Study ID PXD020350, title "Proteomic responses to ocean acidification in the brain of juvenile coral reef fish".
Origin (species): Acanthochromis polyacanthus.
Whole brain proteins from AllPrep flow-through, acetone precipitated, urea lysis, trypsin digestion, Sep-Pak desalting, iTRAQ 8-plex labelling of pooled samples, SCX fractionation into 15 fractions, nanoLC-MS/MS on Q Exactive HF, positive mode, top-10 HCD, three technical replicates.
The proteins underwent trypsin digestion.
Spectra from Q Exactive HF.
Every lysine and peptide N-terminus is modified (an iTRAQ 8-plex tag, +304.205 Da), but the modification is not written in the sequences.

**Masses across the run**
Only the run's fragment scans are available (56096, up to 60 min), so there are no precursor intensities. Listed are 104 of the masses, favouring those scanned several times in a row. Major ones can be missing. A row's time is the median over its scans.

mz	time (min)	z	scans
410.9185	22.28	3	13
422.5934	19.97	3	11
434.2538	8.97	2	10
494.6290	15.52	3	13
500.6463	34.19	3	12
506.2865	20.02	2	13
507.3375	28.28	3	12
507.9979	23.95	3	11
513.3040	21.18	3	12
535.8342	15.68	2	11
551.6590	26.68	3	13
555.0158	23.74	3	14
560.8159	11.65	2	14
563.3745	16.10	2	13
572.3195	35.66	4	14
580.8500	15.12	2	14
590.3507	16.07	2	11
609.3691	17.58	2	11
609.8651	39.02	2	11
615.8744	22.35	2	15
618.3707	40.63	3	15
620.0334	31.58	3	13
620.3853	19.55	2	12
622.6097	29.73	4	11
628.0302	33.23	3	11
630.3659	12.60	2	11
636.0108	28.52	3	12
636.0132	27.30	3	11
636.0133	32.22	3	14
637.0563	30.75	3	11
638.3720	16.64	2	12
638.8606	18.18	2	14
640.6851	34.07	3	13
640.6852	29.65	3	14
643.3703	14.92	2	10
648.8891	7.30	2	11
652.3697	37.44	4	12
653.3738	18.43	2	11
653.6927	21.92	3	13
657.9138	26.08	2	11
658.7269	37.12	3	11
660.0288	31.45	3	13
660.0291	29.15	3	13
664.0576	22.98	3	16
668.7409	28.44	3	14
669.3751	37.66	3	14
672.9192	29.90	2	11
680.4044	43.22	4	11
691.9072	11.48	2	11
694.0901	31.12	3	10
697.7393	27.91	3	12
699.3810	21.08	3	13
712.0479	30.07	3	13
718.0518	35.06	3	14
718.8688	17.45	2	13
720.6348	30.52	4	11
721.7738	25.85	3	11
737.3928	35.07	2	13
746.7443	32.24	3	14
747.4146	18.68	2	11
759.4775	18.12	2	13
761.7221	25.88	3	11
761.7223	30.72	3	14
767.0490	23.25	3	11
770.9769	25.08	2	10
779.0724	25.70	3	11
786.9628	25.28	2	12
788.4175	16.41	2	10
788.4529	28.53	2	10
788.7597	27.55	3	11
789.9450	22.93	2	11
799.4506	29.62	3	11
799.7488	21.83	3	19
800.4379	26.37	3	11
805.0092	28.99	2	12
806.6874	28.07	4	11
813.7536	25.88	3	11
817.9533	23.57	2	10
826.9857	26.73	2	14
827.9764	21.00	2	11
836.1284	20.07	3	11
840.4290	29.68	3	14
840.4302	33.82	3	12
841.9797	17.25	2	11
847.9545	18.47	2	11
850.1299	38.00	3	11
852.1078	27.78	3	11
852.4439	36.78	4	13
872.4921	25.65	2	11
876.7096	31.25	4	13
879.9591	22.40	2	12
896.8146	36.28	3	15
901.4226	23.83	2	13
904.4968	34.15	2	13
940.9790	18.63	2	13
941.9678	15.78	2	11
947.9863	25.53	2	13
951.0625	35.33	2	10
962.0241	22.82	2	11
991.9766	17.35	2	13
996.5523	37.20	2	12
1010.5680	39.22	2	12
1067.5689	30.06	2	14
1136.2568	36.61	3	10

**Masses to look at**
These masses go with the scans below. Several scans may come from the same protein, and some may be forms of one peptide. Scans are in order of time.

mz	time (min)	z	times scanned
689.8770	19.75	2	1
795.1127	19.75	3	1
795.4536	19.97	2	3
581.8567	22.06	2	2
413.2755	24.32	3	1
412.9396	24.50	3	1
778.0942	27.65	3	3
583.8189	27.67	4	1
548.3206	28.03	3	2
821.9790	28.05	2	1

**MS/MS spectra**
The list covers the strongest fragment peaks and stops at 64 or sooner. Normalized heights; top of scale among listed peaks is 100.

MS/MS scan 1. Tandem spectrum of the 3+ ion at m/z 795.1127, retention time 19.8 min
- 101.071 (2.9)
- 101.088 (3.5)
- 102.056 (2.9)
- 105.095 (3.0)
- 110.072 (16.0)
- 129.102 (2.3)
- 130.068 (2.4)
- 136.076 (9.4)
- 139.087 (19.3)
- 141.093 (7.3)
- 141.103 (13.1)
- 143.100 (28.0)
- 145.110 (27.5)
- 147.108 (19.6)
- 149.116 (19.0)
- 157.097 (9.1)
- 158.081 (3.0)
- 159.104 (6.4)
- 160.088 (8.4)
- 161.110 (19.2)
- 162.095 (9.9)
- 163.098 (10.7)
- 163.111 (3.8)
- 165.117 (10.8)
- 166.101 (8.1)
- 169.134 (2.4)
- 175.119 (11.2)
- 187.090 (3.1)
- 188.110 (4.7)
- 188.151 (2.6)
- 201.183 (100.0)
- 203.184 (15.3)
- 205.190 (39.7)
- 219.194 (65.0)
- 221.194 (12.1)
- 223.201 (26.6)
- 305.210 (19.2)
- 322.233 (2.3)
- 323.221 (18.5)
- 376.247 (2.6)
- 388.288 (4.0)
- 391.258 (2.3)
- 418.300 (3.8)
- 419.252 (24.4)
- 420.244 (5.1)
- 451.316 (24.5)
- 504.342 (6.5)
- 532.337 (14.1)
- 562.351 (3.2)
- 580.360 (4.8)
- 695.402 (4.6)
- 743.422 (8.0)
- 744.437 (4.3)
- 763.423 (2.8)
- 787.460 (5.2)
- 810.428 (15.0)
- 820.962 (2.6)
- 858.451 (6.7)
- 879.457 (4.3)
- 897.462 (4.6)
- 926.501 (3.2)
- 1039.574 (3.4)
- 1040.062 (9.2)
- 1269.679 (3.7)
Suggested sequence: NIYDSPVKDYEK, 0.99
Annotated peaks:
imm E	102.056
imm Y	136.076
tag ion	305.210
a1	391.258
b1	419.252
y1	451.316
a2	504.342
b2	532.337
y2-H2O	562.351
y2	580.360
b3	695.402
y3	743.422
y8^2	787.460
b4	810.428
b9^2	820.962
y4	858.451
b5-H2O	879.457
b5	897.462
y10^2	926.501

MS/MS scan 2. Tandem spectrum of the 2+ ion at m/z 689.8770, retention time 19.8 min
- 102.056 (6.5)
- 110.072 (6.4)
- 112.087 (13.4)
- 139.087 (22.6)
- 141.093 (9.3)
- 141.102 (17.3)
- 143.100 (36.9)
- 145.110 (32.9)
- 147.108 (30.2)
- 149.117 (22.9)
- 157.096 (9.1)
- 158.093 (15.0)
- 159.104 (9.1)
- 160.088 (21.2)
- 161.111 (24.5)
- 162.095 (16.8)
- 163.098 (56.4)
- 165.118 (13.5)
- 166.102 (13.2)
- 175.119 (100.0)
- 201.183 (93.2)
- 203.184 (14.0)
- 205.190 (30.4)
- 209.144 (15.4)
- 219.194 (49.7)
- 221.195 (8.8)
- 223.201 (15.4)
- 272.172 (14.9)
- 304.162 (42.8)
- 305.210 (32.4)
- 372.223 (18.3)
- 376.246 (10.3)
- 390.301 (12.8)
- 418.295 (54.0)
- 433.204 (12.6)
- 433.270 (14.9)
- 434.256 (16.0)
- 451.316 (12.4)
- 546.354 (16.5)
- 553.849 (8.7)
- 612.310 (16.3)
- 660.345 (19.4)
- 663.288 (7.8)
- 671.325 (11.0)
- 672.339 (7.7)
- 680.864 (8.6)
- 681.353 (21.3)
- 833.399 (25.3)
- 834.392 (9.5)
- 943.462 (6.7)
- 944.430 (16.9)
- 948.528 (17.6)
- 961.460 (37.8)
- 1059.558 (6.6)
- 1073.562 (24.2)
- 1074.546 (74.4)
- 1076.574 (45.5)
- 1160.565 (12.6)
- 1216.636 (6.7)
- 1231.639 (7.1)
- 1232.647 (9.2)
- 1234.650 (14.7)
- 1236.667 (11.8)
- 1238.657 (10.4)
Suggested sequence: IQGLTEEER, 0.99
Annotated peaks:
imm E	102.056
imm R-NH3	112.087
y1-NH3	158.093
y1	175.119
y2	304.162
tag ion	305.210
a1	390.301
b1	418.295
y3	433.204
b2	546.354
y5	663.288
parent-H2O^2	680.864
y7	833.399
y8-NH3	944.430
y8	961.460

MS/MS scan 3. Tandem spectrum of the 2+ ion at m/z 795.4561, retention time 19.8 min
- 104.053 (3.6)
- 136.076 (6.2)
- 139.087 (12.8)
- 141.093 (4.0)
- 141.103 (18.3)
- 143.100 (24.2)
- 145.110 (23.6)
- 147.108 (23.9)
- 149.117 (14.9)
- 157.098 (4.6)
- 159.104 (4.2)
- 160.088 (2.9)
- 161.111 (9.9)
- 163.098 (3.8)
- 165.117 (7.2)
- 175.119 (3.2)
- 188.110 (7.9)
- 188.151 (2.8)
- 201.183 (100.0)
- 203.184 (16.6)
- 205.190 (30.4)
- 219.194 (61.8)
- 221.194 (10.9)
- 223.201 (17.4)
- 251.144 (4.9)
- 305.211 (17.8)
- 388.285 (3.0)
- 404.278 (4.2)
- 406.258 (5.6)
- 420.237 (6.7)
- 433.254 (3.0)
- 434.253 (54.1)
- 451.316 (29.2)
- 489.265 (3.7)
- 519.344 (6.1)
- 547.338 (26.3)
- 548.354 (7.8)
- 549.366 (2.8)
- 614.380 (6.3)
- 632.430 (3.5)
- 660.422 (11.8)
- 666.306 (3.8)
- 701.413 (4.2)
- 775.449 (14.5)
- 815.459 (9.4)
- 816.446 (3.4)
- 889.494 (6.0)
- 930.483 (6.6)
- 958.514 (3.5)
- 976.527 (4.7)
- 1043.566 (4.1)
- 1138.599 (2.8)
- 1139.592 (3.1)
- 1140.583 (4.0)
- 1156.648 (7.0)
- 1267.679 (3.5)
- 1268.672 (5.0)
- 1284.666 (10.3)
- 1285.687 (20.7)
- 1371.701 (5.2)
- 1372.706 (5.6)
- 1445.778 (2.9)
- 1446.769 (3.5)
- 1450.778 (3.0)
Suggested sequence: ELIDNSYK, 0.99
Annotated peaks:
imm Y	136.076
tag ion	305.211
a1	406.258
b1	434.253
y1	451.316
a2	519.344
b2	547.338
y2	614.380
a3	632.430
b3	660.422
y3	701.413
b4	775.449
y4	815.459
b5	889.494
y5	930.483
b6-H2O	958.514
b6	976.527
y6	1043.566
b7	1139.592
y7	1156.648

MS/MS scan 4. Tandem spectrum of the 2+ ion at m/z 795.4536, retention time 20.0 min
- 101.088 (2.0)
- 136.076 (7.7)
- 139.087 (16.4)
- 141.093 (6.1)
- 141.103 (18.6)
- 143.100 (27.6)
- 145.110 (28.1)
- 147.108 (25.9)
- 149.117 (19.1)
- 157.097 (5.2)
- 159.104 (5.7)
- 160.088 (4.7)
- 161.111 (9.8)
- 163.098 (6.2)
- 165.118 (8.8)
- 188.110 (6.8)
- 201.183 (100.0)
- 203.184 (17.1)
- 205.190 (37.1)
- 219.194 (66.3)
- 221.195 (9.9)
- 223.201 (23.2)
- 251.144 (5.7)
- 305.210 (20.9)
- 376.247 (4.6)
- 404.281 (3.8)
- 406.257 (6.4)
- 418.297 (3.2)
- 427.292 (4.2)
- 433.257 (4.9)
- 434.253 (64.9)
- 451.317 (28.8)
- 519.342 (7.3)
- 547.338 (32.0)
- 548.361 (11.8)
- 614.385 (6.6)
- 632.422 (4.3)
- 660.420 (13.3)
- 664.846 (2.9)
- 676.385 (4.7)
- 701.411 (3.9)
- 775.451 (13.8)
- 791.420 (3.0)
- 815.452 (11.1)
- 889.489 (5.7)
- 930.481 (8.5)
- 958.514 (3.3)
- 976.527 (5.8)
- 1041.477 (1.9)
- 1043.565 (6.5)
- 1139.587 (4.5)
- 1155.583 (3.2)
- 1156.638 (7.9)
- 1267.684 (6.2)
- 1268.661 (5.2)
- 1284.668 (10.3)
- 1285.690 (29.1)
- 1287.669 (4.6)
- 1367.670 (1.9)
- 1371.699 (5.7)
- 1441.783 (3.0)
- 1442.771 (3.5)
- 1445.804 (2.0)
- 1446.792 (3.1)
The same precursor as scan 3 and at about the same time. Shared peaks include scan 3's b7, y1, y2, y3, y4, y5, y6 and y7.
Suggested sequence: ELIDNSYK, 0.99
Annotated peaks:
imm Y	136.076
tag ion	305.210
a1	406.257
b1	434.253
y1	451.317
a2	519.342
b2	547.338
y2	614.385
a3	632.422
b3	660.420
y3	701.411
b4	775.451
y4	815.452
b5	889.489
y5	930.481
b6-H2O	958.514
b6	976.527
y6	1043.565
b7	1139.587
y7	1156.638

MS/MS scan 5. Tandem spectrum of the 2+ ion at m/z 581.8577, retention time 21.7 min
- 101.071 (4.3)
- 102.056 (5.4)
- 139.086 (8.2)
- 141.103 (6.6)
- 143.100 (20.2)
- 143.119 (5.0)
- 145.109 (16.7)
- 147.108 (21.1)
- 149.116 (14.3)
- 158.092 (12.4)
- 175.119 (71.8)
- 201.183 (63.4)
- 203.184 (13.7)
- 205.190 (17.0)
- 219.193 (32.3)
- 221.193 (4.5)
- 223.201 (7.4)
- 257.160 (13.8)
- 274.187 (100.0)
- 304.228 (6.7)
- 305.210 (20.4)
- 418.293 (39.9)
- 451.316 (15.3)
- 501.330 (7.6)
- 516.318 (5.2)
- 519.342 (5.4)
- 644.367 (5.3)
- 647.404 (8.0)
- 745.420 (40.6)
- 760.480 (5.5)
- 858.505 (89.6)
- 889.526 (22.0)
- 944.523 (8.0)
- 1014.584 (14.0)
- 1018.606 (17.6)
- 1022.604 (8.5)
Suggested sequence: LTQLEVR, 0.99
Annotated peaks:
imm Q	101.071
imm E	102.056
y1-NH3	158.092
y1	175.119
y2-NH3	257.160
y2	274.187
tag ion	305.210
b1	418.293
b2-H2O	501.330
y4	516.318
b2	519.342
y5	644.367
b3	647.404
y6	745.420
b4	760.480
b5	889.526

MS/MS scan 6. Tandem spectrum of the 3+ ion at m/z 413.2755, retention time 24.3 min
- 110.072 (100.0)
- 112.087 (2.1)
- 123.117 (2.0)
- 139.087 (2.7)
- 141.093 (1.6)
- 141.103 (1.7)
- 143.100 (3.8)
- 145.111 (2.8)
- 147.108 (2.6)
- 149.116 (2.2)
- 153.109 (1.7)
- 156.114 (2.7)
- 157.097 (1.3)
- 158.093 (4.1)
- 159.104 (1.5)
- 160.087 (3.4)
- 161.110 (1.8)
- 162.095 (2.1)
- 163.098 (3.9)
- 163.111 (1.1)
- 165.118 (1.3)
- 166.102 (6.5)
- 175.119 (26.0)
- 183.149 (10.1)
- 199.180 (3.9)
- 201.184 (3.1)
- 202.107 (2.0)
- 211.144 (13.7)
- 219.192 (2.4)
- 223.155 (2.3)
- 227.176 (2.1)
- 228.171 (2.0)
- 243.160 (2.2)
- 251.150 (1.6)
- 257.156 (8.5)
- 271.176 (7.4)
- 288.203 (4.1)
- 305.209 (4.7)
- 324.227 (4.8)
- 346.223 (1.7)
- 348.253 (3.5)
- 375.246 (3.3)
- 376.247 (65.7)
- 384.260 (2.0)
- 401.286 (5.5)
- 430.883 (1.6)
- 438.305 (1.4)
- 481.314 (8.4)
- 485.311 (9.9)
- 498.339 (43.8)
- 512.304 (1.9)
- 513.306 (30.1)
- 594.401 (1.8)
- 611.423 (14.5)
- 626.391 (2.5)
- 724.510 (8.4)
Suggested sequence: AHLLPLLR selected as M+1, 0.99
Annotated peaks:
imm H	110.072
imm R-NH3	112.087
y1-NH3	158.093
y1	175.119
internal LP-CO	183.149
internal LL-CO	199.180
internal LP	211.144
internal HL-CO	223.155
internal LL	227.176
internal HL	251.150
b2^2	257.156
y2-NH3	271.176
y2	288.203
internal LLP	324.227
a1	348.253
b1	376.247
y3-NH3	384.260
y3	401.286
y4-NH3	481.314
a2	485.311
y4	498.339
b2	513.306
y5-NH3	594.401
y5	611.423
b3	626.391
y6	724.510

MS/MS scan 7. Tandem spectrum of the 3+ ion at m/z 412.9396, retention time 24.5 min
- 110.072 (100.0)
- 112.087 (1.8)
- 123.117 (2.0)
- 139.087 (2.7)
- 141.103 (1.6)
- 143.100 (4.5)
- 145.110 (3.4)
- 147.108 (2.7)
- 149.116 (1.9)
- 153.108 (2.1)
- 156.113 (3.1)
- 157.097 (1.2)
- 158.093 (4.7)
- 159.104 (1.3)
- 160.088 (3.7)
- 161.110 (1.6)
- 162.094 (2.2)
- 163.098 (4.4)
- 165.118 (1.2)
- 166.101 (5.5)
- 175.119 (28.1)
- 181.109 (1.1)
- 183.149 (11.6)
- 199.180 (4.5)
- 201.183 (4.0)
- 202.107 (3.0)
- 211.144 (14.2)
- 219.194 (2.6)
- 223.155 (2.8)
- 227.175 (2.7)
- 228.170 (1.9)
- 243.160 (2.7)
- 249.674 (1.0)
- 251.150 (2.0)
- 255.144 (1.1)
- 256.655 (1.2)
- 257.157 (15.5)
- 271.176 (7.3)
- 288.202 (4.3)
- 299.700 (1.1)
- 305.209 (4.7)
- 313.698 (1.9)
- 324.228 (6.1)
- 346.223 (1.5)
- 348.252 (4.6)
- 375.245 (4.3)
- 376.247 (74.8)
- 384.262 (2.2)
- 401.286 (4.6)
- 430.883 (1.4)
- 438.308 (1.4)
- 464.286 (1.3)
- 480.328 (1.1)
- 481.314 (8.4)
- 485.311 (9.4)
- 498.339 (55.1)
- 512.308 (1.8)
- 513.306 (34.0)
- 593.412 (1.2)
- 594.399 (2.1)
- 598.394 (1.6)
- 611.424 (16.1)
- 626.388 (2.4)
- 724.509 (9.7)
Suggested sequence: AHLLPLLR, 0.99
Annotated peaks:
imm H	110.072
imm R-NH3	112.087
y1-NH3	158.093
y1	175.119
internal LP-CO	183.149
internal LL-CO	199.180
internal LP	211.144
internal HL-CO	223.155
internal LL	227.175
y4^2	249.674
internal HL	251.150
b2^2	257.157
y2-NH3	271.176
y2	288.202
b3^2	313.698
internal LLP	324.228
a1	348.252
b1	376.247
y3-NH3	384.262
y3	401.286
y4-H2O	480.328
y4-NH3	481.314
a2	485.311
y4	498.339
b2	513.306
y5-NH3	594.399
a3	598.394
y5	611.424
b3	626.388
y6	724.509

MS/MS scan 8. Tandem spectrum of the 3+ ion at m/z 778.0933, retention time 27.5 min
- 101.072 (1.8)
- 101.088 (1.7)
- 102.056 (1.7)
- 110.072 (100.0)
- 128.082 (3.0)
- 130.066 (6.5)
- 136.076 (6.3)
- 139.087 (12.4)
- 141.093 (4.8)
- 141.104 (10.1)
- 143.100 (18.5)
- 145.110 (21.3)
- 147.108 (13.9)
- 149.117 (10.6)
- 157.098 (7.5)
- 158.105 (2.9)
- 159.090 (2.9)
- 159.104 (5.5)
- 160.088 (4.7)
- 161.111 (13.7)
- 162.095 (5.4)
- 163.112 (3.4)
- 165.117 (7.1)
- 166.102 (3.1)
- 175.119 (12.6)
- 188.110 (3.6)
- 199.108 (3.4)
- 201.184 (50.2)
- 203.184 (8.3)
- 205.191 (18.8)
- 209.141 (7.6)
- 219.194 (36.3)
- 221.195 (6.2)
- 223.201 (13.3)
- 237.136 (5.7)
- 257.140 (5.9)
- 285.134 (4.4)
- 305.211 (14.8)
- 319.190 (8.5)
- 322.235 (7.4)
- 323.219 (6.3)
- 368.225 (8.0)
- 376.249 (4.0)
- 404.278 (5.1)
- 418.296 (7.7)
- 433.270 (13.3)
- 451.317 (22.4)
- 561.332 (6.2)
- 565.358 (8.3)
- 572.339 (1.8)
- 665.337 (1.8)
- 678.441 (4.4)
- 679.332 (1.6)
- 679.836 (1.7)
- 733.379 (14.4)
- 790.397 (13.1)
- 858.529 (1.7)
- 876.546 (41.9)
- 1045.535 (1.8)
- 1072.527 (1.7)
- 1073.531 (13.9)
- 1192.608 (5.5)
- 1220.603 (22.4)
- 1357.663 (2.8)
Suggested sequence: QQGDGPWFHVPTLNK, 0.99
Annotated peaks:
imm Q	101.072
imm H	110.072
imm W	159.090
tag ion	305.211
b1	433.270
y1	451.317
b2	561.332
y2	565.358
y3	678.441
b9^2	679.332
b9^2 iso1	679.836
b4	733.379
b5	790.397
y5-H2O	858.529
y5	876.546
a7	1045.535
b7	1073.531
a8	1192.608
b8	1220.603
b9	1357.663

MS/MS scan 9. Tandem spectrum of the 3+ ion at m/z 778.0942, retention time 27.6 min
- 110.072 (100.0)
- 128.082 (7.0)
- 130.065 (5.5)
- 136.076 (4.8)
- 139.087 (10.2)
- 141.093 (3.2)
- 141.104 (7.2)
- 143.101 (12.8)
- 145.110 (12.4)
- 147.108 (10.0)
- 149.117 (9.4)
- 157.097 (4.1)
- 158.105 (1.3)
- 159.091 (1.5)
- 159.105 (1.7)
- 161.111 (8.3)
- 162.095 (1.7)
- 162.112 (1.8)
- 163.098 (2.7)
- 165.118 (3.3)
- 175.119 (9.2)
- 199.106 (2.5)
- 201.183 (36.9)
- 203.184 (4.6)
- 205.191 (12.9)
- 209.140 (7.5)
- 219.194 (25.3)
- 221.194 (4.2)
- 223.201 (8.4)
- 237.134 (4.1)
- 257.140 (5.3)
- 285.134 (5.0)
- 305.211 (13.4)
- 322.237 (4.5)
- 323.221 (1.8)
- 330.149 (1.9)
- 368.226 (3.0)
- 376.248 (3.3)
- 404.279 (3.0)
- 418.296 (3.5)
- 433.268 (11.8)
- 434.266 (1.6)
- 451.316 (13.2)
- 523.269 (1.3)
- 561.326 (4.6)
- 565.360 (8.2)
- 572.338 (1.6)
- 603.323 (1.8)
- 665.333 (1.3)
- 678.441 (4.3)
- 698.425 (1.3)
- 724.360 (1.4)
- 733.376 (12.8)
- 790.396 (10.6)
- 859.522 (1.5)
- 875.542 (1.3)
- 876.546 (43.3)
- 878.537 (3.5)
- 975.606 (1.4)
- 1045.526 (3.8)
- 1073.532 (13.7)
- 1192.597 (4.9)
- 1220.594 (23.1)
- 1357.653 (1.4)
Same precursor as scan 8 and at about the same time. Shared peaks include that scan's b5, b7, b8, b9, y1, y2, y3 and y5.
Suggested sequence: QQGDGPWFHVPTLNK, 0.99
Annotated peaks:
imm H	110.072
imm W	159.091
internal PT	199.106
internal HV-CO	209.140
internal HV	237.134
internal FH-CO	257.140
internal FH	285.134
tag ion	305.211
b1	433.268
y1	451.316
b2	561.326
y2	565.360
y3	678.441
b4	733.376
b5	790.396
y5-NH3	859.522
y5	876.546
y6	975.606
a7	1045.526
b7	1073.532
a8	1192.597
b8	1220.594
b9	1357.653

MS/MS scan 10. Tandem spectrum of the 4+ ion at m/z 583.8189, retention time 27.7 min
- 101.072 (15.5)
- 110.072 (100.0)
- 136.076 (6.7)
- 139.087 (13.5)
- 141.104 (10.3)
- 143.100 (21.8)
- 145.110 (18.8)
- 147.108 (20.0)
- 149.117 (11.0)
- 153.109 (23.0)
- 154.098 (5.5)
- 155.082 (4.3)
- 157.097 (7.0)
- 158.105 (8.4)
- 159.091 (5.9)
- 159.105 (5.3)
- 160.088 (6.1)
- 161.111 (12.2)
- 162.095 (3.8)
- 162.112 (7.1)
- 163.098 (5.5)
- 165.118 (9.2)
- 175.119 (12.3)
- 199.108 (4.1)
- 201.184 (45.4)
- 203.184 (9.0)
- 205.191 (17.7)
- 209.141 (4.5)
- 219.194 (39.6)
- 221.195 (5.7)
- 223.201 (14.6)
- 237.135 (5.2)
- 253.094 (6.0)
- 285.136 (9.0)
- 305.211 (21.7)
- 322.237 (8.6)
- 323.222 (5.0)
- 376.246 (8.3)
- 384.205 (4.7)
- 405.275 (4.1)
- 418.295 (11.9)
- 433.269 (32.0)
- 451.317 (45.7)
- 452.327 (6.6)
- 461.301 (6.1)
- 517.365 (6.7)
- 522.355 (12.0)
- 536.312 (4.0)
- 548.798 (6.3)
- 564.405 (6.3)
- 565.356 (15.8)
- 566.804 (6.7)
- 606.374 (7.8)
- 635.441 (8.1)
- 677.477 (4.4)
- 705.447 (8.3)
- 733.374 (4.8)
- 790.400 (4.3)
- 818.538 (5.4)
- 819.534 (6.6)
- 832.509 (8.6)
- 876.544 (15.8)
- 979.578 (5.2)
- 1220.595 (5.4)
The same neutral mass as scan 8, in a different charge state and at about the same time. Recurring here: scan 8's b1, b4, b5, b8, y1, y2 and y5.
Suggested sequence: QQGDGPWFHVPTLNK, 0.99
Annotated peaks:
imm Q	101.072
imm H	110.072
imm W	159.091
tag ion	305.211
a1	405.275
b1	433.269
y1	451.317
y2	565.356
b4	733.374
b5	790.400
y5	876.544
b8	1220.595

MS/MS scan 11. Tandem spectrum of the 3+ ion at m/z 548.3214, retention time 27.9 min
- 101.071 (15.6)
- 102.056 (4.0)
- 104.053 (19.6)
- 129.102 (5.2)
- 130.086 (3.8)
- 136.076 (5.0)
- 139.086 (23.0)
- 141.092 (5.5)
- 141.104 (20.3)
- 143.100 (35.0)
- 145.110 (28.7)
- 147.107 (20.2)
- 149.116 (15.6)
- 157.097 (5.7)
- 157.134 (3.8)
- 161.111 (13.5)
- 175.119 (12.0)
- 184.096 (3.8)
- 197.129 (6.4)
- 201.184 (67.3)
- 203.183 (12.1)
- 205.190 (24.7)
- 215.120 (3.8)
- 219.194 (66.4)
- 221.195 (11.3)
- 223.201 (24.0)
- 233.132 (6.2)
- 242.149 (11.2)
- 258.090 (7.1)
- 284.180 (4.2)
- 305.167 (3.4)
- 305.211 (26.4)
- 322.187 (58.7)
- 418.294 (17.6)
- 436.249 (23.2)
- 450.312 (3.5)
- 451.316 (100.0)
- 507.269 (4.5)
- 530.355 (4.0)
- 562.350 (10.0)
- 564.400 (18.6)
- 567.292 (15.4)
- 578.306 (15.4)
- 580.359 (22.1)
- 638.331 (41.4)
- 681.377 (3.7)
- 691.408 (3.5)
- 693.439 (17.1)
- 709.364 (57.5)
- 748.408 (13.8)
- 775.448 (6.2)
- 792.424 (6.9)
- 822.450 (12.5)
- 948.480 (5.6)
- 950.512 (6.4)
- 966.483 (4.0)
Suggested sequence: MMAAIQIEK, 0.99
Annotated peaks:
imm Q	101.071
imm E	102.056
imm M	104.053
tag ion	305.211
b1	436.249
y1	451.316
y2-H2O	562.350
b2	567.292
y2	580.359
b3	638.331
y3	693.439
b4	709.364
b5	822.450
b6	950.512

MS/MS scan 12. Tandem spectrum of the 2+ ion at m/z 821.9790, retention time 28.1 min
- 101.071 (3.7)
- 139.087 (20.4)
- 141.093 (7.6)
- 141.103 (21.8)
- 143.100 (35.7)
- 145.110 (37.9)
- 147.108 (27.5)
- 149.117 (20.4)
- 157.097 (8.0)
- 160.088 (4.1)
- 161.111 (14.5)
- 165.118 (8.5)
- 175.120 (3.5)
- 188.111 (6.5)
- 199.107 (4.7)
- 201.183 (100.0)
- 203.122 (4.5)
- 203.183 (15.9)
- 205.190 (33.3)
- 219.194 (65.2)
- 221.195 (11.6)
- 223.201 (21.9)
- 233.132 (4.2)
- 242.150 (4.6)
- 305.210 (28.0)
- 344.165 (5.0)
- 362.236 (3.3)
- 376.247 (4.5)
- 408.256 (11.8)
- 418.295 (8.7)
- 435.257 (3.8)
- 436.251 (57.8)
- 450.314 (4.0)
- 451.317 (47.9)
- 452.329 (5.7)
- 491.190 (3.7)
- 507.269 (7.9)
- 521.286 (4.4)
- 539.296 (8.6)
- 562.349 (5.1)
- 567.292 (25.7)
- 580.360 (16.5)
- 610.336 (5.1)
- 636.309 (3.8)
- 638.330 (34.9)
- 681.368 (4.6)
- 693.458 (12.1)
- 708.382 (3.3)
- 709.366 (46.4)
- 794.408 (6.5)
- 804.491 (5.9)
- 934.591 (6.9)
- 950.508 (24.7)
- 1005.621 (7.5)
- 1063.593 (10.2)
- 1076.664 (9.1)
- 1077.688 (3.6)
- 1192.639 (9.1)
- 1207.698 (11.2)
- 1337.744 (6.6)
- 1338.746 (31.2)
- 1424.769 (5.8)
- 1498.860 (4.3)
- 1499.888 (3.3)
The same neutral mass as scan 11, in a different charge state and at about the same time. Recurring here: scan 11's b1, b2, b3, b4, b6, y1 and y2.
Suggested sequence: MMAAIQIEK, 0.99
Annotated peaks:
imm Q	101.071
tag ion	305.210
a1	408.256
b1	436.251
y1	451.317
a2	539.296
y2-H2O	562.349
b2	567.292
y2	580.360
a3	610.336
b3	638.330
a4	681.368
b4	709.366
y5	934.591
b6	950.508
y6	1005.621
b7	1063.593
y7	1076.664
b8	1192.639
y8	1207.698

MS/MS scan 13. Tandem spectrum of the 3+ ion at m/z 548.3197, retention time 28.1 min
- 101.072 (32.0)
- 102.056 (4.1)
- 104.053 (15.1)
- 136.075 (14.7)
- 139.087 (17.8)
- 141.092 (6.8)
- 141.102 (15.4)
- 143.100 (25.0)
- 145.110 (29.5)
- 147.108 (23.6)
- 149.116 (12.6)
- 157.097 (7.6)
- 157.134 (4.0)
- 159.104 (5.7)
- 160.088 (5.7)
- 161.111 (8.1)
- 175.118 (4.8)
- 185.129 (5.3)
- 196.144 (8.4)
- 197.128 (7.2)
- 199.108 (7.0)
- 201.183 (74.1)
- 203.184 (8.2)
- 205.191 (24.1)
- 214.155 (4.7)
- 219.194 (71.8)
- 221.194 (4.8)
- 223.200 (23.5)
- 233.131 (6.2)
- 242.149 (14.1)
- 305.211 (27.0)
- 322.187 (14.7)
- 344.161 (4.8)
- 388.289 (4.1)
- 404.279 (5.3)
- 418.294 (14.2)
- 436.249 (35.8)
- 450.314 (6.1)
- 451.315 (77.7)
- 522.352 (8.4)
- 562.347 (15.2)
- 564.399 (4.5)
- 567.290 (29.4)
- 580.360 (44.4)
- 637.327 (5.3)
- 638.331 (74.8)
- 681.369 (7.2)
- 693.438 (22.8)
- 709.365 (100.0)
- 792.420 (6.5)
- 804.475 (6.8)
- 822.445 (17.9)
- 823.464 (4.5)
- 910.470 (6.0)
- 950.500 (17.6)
Same precursor as scan 11 and at about the same time. Shared peaks include scan 11's b2, b3, b4, b5, b6, y1, y2 and y3.
Suggested sequence: MMAAIQIEK, 0.99
Annotated peaks:
imm Q	101.072
imm E	102.056
imm M	104.053
internal AI-CO	157.134
internal AI	185.129
internal IQ-CO	214.155
internal IQ	242.149
tag ion	305.211
b1	436.249
y1	451.315
y2-H2O	562.347
b2	567.290
y2	580.360
b3	638.331
a4	681.369
y3	693.438
b4	709.365
y4-NH3	804.475
b5	822.445
b6	950.500

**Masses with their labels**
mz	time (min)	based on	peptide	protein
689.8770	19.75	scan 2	IQGLTEEER	Pterin-4-alpha-carbinolamine dehydratase (A0A3Q1F5Z2)
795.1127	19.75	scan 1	NIYDSPVKDYEK	NADH dehydrogenase [ubiquinone] 1 beta subcomplex subunit 5, mitochondrial (A0A3Q1F3Y6)
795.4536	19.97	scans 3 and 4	ELIDNSYK	NADH dehydrogenase [ubiquinone] 1 beta subcomplex subunit 5, mitochondrial (A0A3Q1F3Y6)
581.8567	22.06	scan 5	LTQLEVR	NADH dehydrogenase [ubiquinone] 1 beta subcomplex subunit 5, mitochondrial (A0A3Q1F3Y6)
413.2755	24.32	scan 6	AHLLPLLR selected as M+1	Pterin-4-alpha-carbinolamine dehydratase (A0A3Q1F5Z2)
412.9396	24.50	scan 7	AHLLPLLR	Pterin-4-alpha-carbinolamine dehydratase (A0A3Q1F5Z2)
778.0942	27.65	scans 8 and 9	QQGDGPWFHVPTLNK	NADH dehydrogenase [ubiquinone] 1 beta subcomplex subunit 5, mitochondrial (A0A3Q1F3Y6)
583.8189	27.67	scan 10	QQGDGPWFHVPTLNK	NADH dehydrogenase [ubiquinone] 1 beta subcomplex subunit 5, mitochondrial (A0A3Q1F3Y6)
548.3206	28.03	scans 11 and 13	MMAAIQIEK	NADH dehydrogenase [ubiquinone] 1 beta subcomplex subunit 5, mitochondrial (A0A3Q1F3Y6)
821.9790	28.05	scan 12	MMAAIQIEK	NADH dehydrogenase [ubiquinone] 1 beta subcomplex subunit 5, mitochondrial (A0A3Q1F3Y6)

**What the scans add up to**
- Scans 1, 3, 4, 5, 8, 9, 10, 11, 12 and 13: 5 peptides of NADH dehydrogenase [ubiquinone] 1 beta subcomplex subunit 5, mitochondrial (A0A3Q1F3Y6). These scans cover residues 144-164, 171-177 and 182-204 of its 209 residues.
- Scans 2, 6 and 7: 2 peptides of Pterin-4-alpha-carbinolamine dehydratase (A0A3Q1F5Z2). These scans cover residues 15-31 of its 112 residues.